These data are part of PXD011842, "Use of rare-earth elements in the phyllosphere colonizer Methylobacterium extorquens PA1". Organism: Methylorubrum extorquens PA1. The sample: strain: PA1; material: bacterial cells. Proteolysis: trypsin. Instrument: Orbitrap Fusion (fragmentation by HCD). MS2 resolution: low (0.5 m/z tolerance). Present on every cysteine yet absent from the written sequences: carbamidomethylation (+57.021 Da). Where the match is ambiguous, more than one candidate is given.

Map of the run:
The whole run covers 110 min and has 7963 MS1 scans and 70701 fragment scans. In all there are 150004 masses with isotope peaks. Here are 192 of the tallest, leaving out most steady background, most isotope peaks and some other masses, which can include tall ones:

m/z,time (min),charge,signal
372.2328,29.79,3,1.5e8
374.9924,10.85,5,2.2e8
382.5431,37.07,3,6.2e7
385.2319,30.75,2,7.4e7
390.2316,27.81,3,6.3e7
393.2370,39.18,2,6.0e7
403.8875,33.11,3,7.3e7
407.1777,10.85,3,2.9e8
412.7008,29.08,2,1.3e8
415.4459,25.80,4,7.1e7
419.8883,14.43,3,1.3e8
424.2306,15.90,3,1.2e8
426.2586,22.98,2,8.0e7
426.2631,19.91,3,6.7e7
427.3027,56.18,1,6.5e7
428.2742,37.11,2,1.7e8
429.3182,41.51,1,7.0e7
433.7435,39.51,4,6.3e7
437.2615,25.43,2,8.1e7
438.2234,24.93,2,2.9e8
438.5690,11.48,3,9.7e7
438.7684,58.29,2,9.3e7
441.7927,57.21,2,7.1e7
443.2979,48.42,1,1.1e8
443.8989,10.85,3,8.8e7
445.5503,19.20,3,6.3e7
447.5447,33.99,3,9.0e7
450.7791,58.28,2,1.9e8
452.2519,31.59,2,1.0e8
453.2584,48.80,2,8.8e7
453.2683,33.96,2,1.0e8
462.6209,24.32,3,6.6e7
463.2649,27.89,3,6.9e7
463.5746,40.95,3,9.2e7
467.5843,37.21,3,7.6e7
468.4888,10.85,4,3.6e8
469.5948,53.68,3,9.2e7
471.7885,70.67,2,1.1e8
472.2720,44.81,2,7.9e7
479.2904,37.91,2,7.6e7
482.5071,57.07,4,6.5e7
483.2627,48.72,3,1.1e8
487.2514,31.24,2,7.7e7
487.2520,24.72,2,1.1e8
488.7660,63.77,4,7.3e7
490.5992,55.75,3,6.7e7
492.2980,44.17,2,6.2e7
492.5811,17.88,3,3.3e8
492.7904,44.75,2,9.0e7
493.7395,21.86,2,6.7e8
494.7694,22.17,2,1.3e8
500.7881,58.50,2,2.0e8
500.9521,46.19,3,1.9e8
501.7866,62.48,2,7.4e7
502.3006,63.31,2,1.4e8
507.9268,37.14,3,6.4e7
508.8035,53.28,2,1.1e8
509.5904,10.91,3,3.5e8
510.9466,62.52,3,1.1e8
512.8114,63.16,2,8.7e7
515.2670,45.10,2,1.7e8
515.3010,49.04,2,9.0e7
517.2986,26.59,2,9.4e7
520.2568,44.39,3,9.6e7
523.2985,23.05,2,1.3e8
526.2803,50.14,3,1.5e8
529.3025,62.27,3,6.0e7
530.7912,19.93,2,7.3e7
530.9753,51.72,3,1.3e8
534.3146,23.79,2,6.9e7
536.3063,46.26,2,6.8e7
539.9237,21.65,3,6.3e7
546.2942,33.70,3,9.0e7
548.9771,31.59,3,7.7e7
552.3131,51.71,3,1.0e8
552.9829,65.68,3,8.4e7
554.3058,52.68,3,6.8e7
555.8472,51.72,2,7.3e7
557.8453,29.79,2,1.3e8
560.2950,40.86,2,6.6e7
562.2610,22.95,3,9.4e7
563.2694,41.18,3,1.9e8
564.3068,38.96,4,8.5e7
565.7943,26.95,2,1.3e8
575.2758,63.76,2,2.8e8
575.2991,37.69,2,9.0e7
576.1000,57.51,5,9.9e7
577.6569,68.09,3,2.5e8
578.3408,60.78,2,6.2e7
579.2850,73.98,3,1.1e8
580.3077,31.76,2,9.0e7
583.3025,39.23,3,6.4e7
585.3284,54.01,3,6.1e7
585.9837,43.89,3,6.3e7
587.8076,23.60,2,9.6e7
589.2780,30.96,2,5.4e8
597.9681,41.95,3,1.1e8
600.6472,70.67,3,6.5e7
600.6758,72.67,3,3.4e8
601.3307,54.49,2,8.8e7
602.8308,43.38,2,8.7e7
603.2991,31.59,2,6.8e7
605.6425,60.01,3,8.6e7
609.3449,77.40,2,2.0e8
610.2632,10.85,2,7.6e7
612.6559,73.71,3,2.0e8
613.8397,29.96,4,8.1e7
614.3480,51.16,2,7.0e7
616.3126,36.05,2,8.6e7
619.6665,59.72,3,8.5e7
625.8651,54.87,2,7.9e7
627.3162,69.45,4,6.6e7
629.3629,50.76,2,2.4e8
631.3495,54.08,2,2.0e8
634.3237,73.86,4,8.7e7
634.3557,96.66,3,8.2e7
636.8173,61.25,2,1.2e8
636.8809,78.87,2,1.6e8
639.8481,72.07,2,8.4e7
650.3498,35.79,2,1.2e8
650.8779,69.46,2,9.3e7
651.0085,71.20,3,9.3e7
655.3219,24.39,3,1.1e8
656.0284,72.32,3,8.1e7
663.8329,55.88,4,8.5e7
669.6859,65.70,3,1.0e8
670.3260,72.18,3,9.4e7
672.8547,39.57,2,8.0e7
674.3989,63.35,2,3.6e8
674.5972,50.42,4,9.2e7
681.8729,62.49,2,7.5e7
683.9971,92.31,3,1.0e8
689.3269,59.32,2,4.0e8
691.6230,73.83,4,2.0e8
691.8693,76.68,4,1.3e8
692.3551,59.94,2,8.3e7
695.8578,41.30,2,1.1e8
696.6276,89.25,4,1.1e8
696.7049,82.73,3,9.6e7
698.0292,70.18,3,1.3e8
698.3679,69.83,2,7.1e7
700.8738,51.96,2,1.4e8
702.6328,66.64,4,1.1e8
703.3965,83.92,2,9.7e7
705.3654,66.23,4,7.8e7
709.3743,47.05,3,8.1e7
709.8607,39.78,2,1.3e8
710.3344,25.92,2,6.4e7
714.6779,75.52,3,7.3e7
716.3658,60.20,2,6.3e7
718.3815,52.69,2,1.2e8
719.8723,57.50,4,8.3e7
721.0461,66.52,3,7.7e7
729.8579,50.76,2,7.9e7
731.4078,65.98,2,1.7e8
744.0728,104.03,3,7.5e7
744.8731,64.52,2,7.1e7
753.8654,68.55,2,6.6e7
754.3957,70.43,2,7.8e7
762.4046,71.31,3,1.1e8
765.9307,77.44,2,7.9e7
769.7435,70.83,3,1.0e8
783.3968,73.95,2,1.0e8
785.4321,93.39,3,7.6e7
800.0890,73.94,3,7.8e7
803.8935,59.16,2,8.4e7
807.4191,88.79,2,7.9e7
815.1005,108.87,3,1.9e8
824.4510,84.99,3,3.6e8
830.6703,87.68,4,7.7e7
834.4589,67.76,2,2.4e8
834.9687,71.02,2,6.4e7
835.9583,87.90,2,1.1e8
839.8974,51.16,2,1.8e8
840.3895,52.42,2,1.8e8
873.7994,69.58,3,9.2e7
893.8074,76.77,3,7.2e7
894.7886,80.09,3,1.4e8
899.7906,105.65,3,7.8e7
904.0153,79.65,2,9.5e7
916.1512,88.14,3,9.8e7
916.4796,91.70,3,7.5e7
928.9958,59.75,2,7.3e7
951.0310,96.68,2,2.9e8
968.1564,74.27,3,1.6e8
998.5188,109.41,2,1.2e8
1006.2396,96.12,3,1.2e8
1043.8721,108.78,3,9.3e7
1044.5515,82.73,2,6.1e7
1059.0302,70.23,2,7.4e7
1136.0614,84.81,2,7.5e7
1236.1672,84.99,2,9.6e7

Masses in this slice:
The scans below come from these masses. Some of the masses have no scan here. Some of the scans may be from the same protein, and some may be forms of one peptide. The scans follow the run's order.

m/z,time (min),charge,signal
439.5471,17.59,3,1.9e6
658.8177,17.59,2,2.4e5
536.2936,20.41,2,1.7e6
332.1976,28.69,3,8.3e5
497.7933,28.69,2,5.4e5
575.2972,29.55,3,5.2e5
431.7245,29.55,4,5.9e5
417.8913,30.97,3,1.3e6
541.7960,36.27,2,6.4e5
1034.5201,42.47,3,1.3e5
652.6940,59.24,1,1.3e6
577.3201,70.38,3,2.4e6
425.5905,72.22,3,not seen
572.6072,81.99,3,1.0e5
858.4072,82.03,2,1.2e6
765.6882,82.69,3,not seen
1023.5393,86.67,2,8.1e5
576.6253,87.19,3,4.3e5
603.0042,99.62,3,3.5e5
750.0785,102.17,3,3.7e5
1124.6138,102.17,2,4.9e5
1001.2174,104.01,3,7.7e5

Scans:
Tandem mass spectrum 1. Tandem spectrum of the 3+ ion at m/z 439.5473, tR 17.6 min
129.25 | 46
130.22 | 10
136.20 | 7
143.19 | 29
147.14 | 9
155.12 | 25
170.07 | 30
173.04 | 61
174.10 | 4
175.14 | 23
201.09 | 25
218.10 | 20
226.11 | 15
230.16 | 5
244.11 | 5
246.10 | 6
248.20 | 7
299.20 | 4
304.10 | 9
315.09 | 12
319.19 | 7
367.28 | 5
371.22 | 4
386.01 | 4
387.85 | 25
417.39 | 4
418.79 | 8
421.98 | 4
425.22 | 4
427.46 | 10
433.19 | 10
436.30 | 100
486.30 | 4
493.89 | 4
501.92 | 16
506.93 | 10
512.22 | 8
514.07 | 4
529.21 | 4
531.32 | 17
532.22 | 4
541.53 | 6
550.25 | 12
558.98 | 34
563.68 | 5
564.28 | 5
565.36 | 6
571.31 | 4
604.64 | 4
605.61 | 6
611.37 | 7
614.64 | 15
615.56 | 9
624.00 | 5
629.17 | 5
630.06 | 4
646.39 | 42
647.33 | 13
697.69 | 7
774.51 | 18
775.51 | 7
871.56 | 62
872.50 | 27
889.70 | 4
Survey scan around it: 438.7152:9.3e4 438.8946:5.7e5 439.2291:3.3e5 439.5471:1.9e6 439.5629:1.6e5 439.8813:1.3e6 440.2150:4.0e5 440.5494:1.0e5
Sequence: AENMPKDNIER
Est. probability: 99%
Other candidates: none found
Fragment annotation: 173.04 -> a2; 175.14 -> y1; 201.09 -> b2; 304.10 -> y2; 315.09 -> b3; 387.85 -> y6 2+; 417.39 -> y3; 427.46 -> y7-H2O 2+; 436.30 -> y7 2+; 501.92 -> y8 2+; 531.32 -> y4; 532.22 -> y4 isotope; 558.98 -> y9 2+; 646.39 -> y5; 647.33 -> y5 isotope; 774.51 -> y6; 775.51 -> y6 isotope; 871.56 -> y7; 872.50 -> y7 isotope

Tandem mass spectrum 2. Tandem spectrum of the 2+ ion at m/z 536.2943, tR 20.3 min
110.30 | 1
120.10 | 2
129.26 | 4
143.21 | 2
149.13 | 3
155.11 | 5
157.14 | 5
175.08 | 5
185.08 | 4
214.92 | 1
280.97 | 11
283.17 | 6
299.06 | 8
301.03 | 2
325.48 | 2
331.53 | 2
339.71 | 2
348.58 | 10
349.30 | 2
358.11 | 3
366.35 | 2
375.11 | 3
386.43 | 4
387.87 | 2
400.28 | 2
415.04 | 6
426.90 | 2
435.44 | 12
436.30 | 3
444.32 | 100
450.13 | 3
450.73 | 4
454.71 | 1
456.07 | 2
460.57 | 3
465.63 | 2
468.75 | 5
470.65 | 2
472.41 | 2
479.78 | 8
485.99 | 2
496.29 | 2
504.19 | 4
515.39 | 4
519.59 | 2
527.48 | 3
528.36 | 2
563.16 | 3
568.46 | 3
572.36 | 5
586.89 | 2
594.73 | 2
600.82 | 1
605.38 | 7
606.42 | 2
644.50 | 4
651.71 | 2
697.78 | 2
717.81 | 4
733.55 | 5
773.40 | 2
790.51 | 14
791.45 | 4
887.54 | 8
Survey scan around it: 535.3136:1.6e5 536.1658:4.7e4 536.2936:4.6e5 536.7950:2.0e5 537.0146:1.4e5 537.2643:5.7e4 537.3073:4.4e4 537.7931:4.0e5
Sequence: LAPGQTETVR
Est. probability: 99%
Other candidates: none found
Fragment annotation: 175.08 -> y1; 185.08 -> b2; 375.11 -> y3; 435.44 -> y8-H2O 2+; 444.32 -> y8 2+; 479.78 -> y9 2+; 504.19 -> y4; 527.48 -> precursor-H2O 2+; 568.46 -> b6; 605.38 -> y5; 606.42 -> y5 isotope; 733.55 -> y6; 773.40 -> y7-NH3; 790.51 -> y7; 791.45 -> y7 isotope; 887.54 -> y8

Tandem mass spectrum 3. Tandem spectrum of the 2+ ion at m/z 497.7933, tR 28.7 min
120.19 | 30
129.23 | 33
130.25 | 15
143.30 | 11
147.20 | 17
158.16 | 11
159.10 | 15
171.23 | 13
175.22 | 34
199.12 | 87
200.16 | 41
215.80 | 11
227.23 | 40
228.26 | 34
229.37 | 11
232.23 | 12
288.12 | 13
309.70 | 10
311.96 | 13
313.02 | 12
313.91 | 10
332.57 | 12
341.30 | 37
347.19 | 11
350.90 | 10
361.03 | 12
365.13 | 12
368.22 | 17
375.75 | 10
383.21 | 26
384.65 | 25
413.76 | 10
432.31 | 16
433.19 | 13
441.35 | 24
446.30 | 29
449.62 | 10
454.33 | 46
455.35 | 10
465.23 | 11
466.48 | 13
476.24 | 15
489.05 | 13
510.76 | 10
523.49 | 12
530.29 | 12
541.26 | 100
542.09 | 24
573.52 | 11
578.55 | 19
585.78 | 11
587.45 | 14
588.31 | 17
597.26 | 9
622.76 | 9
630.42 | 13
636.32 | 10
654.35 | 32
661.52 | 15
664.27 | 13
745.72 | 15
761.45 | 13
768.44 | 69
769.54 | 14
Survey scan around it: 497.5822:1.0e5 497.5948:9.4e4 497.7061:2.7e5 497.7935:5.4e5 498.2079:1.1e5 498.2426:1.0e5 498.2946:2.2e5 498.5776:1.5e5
Sequence: LLNLSAAHR
Est. probability: 99%
Other candidates: none found
Fragment annotation: 158.16 -> y1-NH3; 175.22 -> y1; 199.12 -> a2; 227.23 -> b2; 341.30 -> b3; 383.21 -> y3; 441.35 -> y8 2+; 454.33 -> y4 or b4; 489.05 -> precursor-H2O 2+; 541.26 -> y5; 542.09 -> y5 isotope; 654.35 -> y6; 768.44 -> y7; 769.54 -> y7 isotope

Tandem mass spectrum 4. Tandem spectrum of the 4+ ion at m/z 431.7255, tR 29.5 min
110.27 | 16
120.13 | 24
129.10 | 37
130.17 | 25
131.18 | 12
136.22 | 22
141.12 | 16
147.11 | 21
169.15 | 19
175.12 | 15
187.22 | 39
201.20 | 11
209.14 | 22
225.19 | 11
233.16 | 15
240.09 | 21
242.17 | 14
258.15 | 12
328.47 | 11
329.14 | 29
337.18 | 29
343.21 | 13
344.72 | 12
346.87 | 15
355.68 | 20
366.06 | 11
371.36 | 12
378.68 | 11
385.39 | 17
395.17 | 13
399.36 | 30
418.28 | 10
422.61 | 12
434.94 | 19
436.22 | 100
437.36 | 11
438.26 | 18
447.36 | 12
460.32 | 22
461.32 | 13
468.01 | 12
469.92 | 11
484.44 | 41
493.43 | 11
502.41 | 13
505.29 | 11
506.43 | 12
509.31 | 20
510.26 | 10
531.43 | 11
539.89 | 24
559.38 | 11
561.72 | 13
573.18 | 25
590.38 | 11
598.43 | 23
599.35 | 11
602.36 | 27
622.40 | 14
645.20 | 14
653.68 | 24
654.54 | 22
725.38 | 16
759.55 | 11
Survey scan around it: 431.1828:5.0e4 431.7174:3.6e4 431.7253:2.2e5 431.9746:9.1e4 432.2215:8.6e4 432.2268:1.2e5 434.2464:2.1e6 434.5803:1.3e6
Sequence: EGTLQVEHAHLAYQK
Est. probability: 99%
Other candidates: none found
Fragment annotation: 110.27 -> imm. H; 129.10 -> y1-H2O; 136.22 -> imm. Y; 147.11 -> y1; 187.22 -> b2; 399.36 -> y10 3+; 438.26 -> y3; 484.44 -> y8 2+; 509.31 -> y4; 598.43 -> y10 2+; 622.40 -> y5; 725.38 -> b13 2+; 759.55 -> y6

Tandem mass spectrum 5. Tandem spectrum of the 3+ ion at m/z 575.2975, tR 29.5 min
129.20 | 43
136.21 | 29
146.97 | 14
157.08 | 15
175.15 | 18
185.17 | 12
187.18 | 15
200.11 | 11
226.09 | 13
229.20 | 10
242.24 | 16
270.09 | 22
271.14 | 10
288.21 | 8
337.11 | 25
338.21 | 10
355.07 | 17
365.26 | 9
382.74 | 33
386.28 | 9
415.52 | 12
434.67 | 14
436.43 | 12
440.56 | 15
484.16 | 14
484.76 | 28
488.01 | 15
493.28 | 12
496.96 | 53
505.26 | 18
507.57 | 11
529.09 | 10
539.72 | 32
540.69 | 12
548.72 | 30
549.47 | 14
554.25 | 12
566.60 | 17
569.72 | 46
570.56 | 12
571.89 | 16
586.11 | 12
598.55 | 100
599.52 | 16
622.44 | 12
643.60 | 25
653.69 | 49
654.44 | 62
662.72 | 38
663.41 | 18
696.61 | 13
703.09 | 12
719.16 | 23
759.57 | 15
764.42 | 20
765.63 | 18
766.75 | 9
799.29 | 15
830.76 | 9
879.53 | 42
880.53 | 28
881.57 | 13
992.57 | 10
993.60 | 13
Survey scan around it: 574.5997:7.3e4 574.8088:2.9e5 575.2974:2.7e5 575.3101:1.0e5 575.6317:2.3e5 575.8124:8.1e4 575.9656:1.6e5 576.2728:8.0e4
The same neutral mass as scan 4, in a different charge state and at about the same time. The peaks in common include scan 4's b2, y1, y5, y6 and y10 2+.
Sequence: EGTLQVEHAHLAYQK
Est. probability: 99%
Other candidates: none found
Fragment annotation: 129.20 -> y1-H2O; 136.21 -> imm. Y; 146.97 -> y1; 187.18 -> b2; 270.09 -> b3-H2O; 288.21 -> b3; 484.16 -> y8 2+ or b13 3+; 529.09 -> b5; 548.72 -> y9 2+; 569.72 -> precursor-H2O 3+; 598.55 -> y10 2+; 622.44 -> y5; 662.72 -> y11 2+; 719.16 -> y12 2+; 759.57 -> y6

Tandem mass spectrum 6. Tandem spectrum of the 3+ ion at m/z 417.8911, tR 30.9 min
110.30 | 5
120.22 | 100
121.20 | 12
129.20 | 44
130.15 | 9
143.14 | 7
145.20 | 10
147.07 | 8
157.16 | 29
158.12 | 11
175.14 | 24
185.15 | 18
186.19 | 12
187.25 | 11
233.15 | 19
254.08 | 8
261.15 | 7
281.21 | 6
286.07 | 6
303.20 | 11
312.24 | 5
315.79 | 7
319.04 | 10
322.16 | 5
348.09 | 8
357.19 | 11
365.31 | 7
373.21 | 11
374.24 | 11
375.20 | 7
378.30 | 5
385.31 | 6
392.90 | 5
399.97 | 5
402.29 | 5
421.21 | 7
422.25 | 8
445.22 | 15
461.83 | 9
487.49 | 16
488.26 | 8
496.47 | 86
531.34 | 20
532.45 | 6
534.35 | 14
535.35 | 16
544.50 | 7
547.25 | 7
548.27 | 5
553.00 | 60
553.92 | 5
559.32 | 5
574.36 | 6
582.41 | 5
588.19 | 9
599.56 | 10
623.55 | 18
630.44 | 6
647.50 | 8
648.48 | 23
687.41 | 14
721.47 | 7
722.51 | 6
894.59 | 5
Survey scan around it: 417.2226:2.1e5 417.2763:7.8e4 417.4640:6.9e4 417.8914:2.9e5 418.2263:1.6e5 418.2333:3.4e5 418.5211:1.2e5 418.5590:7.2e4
Sequence: FLNRFEAAQR
Est. probability: 99%
Other candidates: none found
Fragment annotation: 120.22 -> imm. F; 157.16 -> y1-H2O; 175.14 -> y1; 233.15 -> a2; 261.15 -> b2; 303.20 -> y2; 357.19 -> b3-H2O or y3-NH3; 374.24 -> y3; 445.22 -> y4; 487.49 -> y8-H2O 2+; 496.47 -> y8 2+; 531.34 -> b4; 532.45 -> b4 isotope; 553.00 -> y9 2+; 574.36 -> y5; 721.47 -> y6

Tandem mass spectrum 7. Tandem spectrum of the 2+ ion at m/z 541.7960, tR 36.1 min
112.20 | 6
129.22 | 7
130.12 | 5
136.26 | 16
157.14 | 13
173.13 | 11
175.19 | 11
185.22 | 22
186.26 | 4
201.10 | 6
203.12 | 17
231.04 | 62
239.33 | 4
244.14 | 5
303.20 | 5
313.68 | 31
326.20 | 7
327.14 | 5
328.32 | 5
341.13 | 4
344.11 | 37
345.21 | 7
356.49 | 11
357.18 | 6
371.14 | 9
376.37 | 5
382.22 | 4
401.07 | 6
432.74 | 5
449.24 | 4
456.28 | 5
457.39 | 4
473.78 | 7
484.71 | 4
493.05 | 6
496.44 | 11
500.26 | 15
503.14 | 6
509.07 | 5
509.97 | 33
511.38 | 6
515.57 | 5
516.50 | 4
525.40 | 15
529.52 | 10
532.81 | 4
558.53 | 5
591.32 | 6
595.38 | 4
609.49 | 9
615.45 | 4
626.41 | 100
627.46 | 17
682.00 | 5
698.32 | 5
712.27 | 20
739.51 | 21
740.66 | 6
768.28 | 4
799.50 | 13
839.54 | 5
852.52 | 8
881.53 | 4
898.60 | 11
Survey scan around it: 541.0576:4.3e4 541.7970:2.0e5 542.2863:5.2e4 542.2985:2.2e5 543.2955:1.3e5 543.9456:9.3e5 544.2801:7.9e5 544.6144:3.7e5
Sequence: TEILPPGEAR
Est. probability: 99%
Other candidates: none found
Fragment annotation: 157.14 -> y1-H2O; 175.19 -> y1; 203.12 -> a2; 231.04 -> b2; 313.68 -> y6 2+; 326.20 -> b3-H2O; 344.11 -> b3; 357.18 -> y3-H2O; 511.38 -> y5-H2O; 529.52 -> y5; 532.81 -> precursor-H2O 2+; 626.41 -> y6; 627.46 -> y6 isotope; 739.51 -> y7; 740.66 -> y7 isotope; 852.52 -> y8

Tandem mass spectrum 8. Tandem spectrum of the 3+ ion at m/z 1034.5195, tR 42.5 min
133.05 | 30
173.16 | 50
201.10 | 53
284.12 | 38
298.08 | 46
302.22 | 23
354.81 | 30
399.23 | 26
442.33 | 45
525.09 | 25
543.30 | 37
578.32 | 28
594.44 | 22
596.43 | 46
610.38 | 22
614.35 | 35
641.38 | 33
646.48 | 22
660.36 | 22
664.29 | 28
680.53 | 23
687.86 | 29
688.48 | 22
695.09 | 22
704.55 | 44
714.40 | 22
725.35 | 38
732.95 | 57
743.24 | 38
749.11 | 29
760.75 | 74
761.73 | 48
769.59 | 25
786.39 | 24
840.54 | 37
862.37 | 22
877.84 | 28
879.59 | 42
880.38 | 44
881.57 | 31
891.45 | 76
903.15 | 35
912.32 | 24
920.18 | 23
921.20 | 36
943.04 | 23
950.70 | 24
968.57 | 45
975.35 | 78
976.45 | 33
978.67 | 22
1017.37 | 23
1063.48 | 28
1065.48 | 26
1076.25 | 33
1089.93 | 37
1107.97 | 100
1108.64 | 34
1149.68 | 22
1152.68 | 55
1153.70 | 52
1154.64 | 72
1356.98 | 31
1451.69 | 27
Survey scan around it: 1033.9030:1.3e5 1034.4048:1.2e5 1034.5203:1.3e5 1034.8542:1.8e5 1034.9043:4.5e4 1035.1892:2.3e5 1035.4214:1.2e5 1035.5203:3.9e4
Sequence: TVTATGQTKPPAPGQTQGDISSVSQEQM(ox)LK
Est. probability: 90%
Other candidates: none found
Fragment annotation: 173.16 -> a2; 201.10 -> b2; 302.22 -> b3; 641.38 -> b7-H2O; 646.48 -> y5-H2O; 664.29 -> y5; 862.37 -> y7-NH3; 879.59 -> y7; 975.35 -> y18 2+; 978.67 -> y8; 1065.48 -> y9; 1107.97 -> y21 2+; 1152.68 -> y10; 1451.69 -> y28 2+

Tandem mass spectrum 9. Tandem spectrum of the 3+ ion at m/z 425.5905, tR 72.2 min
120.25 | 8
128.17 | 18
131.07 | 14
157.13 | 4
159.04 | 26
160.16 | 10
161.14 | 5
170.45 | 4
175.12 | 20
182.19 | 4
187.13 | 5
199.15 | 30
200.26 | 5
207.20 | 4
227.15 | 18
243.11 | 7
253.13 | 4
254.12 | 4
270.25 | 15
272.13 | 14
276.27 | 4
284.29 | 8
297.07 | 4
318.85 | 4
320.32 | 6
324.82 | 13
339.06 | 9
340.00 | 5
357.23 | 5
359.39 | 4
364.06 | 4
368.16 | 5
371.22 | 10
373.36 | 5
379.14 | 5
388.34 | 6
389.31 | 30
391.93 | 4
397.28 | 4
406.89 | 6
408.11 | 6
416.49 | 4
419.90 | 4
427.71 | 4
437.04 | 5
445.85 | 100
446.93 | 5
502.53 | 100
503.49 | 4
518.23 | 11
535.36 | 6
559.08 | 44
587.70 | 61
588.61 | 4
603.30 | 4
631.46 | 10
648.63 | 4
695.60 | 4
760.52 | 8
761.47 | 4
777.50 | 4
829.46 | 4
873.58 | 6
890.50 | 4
Sequence: TGLILEIFGRR
Est. probability: 99%
Other candidates: none found
Fragment annotation: 120.25 -> imm. F; 131.07 -> a2; 159.04 -> b2; 175.12 -> y1; 272.13 -> b3; 324.82 -> y5 2+; 371.22 -> y3-NH3 or b7 2+; 388.34 -> y3; 389.31 -> y6 2+; 445.85 -> y7 2+; 502.53 -> y8 2+; 518.23 -> y4-NH3; 535.36 -> y4; 559.08 -> y9 2+; 587.70 -> y10 2+; 777.50 -> y6; 890.50 -> y7

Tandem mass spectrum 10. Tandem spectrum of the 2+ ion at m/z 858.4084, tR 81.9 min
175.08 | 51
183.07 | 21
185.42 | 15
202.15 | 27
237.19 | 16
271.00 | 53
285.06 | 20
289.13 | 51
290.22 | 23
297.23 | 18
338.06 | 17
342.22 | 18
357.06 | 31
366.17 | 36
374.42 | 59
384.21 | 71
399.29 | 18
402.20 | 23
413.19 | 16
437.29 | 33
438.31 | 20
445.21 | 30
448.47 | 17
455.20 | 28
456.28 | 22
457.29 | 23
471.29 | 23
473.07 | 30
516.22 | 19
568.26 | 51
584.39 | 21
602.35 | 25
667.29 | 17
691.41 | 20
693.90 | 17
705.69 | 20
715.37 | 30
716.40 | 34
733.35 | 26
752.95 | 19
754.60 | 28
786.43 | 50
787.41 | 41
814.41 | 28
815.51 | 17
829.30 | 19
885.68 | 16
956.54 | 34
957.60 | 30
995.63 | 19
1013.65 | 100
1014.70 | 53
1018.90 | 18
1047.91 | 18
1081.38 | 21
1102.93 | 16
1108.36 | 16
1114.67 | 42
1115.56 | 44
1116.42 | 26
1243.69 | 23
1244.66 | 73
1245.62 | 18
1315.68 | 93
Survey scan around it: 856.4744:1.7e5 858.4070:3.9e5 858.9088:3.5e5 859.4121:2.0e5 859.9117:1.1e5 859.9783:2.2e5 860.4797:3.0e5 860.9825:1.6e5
Sequence: SGGSLAETGAVAFMFDR
Est. probability: 99%
Other candidates: none found
Fragment annotation: 175.08 -> y1; 202.15 -> b3; 289.13 -> b4; 290.22 -> y2; 384.21 -> b5-H2O; 402.20 -> b5; 437.29 -> y3; 455.20 -> b6-H2O; 568.26 -> y4; 584.39 -> b7-H2O; 602.35 -> b7; 715.37 -> y5; 786.43 -> y6; 956.54 -> y8; 1013.65 -> y9; 1014.70 -> y9 isotope; 1114.67 -> y10; 1243.69 -> y11

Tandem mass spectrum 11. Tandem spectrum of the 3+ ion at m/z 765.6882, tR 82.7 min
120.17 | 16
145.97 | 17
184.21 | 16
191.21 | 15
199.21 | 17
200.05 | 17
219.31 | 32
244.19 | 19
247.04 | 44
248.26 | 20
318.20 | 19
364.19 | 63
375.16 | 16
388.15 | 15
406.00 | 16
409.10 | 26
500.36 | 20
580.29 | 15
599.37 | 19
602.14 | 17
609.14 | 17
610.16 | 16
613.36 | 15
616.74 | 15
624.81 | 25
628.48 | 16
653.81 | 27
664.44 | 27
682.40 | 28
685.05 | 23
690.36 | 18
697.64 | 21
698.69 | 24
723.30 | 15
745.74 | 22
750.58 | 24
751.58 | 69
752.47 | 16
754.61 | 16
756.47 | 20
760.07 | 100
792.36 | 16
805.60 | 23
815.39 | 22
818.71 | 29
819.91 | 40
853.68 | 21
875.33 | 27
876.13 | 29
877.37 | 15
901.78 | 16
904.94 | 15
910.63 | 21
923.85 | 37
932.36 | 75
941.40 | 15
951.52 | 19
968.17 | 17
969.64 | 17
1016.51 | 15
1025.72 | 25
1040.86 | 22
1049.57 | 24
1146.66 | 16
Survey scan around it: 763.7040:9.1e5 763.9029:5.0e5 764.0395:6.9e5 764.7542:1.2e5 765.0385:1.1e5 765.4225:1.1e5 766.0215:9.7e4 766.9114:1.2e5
Sequence: unidentified

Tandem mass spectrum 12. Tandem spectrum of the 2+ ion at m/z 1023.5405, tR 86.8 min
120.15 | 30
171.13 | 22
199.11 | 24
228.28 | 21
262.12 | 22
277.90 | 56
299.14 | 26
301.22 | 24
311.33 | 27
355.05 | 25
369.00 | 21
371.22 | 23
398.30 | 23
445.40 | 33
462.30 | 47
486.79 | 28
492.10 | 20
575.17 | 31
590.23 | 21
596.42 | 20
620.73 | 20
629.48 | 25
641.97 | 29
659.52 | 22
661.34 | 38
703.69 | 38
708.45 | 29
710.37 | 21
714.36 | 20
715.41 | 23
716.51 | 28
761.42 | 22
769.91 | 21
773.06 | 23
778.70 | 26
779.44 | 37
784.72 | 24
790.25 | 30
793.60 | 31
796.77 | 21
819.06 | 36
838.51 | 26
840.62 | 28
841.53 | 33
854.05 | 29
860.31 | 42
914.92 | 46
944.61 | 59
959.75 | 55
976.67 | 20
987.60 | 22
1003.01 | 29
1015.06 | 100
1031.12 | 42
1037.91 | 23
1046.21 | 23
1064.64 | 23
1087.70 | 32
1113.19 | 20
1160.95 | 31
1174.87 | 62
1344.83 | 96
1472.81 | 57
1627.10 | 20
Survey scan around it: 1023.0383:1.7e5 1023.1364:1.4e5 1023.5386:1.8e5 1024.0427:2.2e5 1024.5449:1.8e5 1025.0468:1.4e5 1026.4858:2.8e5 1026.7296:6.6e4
Sequence: unassigned

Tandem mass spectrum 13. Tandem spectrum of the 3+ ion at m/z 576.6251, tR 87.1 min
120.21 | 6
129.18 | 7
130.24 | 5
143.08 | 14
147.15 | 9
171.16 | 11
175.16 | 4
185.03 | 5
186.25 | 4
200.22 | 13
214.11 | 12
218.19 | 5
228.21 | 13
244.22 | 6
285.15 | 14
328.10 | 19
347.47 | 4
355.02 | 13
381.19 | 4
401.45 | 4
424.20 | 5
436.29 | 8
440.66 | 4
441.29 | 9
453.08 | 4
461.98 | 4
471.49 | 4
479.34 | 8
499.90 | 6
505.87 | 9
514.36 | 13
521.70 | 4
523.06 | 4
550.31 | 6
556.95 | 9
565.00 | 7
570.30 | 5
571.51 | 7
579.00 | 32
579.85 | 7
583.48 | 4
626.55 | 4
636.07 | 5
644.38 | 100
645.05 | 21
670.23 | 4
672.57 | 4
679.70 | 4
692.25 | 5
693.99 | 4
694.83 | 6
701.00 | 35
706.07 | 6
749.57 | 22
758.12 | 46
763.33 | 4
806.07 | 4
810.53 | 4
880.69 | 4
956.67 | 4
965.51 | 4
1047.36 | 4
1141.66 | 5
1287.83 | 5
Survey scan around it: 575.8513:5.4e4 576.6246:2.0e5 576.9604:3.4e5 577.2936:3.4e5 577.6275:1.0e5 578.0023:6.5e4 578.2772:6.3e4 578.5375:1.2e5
Sequence: (carb)-MAGHSQFKNIMHRK
Est. probability: 75%
Other candidates: something unlisted (prob. 25%)
Fragment annotation: 120.21 -> imm. F; 129.18 -> y1-H2O; 147.15 -> y1; 175.16 -> b1; 218.19 -> a2; 228.21 -> b2-H2O; 285.15 -> b3-H2O or y2-H2O; 328.10 -> b6 2+; 579.00 -> b10 2+; 644.38 -> y10 2+ or b11 2+

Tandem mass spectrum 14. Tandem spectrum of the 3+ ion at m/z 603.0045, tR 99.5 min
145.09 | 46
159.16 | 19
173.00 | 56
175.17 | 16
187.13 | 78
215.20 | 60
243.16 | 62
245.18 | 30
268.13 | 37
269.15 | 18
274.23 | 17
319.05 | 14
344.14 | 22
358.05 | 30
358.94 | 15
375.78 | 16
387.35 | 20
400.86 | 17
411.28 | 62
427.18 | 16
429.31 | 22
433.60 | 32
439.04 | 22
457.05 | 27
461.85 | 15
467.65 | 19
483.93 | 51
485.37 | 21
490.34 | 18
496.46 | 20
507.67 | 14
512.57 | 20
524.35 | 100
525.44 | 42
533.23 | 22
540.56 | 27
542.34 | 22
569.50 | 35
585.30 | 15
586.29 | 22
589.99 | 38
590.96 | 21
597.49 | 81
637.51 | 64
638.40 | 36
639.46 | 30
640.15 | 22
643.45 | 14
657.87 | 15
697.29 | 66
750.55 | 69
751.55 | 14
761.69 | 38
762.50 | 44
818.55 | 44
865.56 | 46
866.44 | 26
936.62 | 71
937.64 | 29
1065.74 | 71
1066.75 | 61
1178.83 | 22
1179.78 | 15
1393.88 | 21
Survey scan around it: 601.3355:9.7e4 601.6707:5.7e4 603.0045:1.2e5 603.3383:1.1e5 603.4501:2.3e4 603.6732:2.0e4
Sequence: ATLEDVIEADILLHVR
Est. probability: 99%
Other candidates: none found
Fragment annotation: 145.09 -> a2; 173.00 -> b2; 175.17 -> y1; 274.23 -> y2; 375.78 -> y6 2+; 411.28 -> y3; 433.60 -> y7 2+; 524.35 -> y4; 525.44 -> y4 isotope; 533.23 -> y9 2+; 586.29 -> b11 2+; 589.99 -> y10 2+; 637.51 -> y5; 697.29 -> y12 2+; 750.55 -> y6; 751.55 -> y6 isotope; 761.69 -> y13 2+; 865.56 -> y7; 866.44 -> y7 isotope; 936.62 -> y8; 937.64 -> y8 isotope; 1065.74 -> y9; 1066.75 -> y9 isotope; 1178.83 -> y10; 1179.78 -> y10 isotope

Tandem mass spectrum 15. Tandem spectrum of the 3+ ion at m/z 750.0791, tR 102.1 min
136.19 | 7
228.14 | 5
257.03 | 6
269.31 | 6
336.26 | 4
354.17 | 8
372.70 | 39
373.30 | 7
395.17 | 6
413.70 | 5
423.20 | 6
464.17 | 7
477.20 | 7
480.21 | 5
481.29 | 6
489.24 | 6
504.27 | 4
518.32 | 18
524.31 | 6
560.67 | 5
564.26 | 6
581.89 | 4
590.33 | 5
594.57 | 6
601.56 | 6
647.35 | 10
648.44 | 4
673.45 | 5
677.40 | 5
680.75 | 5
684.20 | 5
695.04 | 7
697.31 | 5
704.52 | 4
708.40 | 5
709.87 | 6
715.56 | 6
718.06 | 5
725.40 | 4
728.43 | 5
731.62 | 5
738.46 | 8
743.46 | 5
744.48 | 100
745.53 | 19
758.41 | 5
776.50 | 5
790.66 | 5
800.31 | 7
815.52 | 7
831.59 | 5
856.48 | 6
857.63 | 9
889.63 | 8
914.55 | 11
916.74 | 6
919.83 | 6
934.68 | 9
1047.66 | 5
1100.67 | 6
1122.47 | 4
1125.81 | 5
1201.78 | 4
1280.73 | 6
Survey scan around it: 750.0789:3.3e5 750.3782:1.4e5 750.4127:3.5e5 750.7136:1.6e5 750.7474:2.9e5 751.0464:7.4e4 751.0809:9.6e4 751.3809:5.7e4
Sequence: GAGPAPILVSALTGEGLPELTER
Est. probability: 99%
Other candidates: none found
Fragment annotation: 336.26 -> b5-H2O; 354.17 -> b5; 372.70 -> y6 2+; 518.32 -> y4; 524.31 -> b12 2+; 601.56 -> y11 2+; 647.35 -> y5; 648.44 -> y5 isotope; 677.40 -> b8; 744.48 -> y6; 745.53 -> y6 isotope; 776.50 -> b9; 914.55 -> y8; 934.68 -> b11; 1047.66 -> b12; 1100.67 -> y10; 1201.78 -> y11

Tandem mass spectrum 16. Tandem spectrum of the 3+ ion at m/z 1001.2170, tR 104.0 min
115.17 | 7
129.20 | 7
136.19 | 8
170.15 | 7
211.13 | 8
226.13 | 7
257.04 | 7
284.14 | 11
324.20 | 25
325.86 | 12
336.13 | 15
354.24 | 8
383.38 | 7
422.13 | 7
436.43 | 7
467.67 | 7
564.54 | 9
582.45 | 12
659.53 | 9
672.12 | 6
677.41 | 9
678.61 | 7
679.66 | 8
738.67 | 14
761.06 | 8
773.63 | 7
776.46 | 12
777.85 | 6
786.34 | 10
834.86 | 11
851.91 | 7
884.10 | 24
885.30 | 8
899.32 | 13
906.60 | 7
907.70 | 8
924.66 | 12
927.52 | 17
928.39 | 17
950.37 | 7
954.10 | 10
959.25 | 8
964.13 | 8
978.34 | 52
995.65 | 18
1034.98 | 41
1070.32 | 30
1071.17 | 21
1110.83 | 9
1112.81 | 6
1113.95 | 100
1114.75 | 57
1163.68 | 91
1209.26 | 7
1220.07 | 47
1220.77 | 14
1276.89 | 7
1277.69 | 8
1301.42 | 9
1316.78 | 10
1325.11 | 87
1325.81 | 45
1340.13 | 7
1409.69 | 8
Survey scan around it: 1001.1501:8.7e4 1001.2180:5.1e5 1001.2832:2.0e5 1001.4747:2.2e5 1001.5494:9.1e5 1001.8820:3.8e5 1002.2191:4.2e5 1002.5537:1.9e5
Compared with scan 15, this peptide measures about 753.41 Da heavier. Recurring here: that scan's b5, b8 and b9. Shifted by that mass, divided by the ion's charge: scan 15's y11 2+ to 978.34 (y18 2+ here).
Sequence: GAGPAPILVSALTGEGLPELTERIEGQVAR
Est. probability: 90%
Other candidates: none found
Fragment annotation: 129.20 -> b2; 226.13 -> b6 2+; 336.13 -> b5-H2O; 354.24 -> b5; 564.54 -> b7; 677.41 -> b8; 776.46 -> b9; 834.86 -> y15 2+; 899.32 -> y16 2+; 906.60 -> a11; 927.52 -> y17 2+; 964.13 -> b21-H2O 2+; 978.34 -> y18 2+; 995.65 -> precursor-H2O 3+; 1034.98 -> y19 2+; 1070.32 -> y20 2+; 1113.95 -> y21 2+; 1220.07 -> y23 2+; 1325.11 -> y25 2+

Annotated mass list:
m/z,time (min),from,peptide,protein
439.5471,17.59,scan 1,AENMPKDNIER,Mchl_0946
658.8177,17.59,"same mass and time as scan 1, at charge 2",AENMPKDNIER,Mchl_0946
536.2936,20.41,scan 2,LAPGQTETVR,hflX
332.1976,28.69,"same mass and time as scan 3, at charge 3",LLNLSAAHR,hflX
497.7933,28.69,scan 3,LLNLSAAHR,hflX
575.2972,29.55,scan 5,EGTLQVEHAHLAYQK,hflX
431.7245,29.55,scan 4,EGTLQVEHAHLAYQK,hflX
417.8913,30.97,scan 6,FLNRFEAAQR,hflX
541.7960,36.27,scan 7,TEILPPGEAR,hflX
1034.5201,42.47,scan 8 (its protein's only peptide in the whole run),TVTATGQTKPPAPGQTQGDISSVSQEQM(ox)LK,Uncharacterized protein (A0AAX3WN68) (rests on one peptide)
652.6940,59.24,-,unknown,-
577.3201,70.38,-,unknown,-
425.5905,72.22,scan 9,TGLILEIFGRR,hflX
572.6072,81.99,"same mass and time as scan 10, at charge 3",SGGSLAETGAVAFMFDR,Mchl_0946
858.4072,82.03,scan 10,SGGSLAETGAVAFMFDR,Mchl_0946
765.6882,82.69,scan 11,unknown,-
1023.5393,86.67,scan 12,unknown,-
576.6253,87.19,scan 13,(carb)-MAGHSQFKNIMHRK (uncertain),"Mchl_0946, if the peptide is right"
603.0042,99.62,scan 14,ATLEDVIEADILLHVR,hflX
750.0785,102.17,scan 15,GAGPAPILVSALTGEGLPELTER,hflX
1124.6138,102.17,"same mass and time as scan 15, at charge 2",GAGPAPILVSALTGEGLPELTER,hflX
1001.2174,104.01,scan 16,GAGPAPILVSALTGEGLPELTERIEGQVAR,hflX

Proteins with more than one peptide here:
- Scans 1 and 10: 2 peptides of Probable transcriptional regulatory protein Mchl_0946 (Mchl_0946, B7L273, Methylorubrum extorquens). These scans cover residues 58-68 and 119-135 of its 248 residues. Scan 13 may belong here too.
- Scans 2, 3, 4, 5, 6, 7, 9, 14, 15 and 16: 9 peptides of GTPase HflX (hflX, A0A2N9AQC5, Methylorubrum extorquens). These scans cover residues 2-11, 42-51, 134-144, 149-163, 300-315, 363-401 and 452-461 of its 471 residues.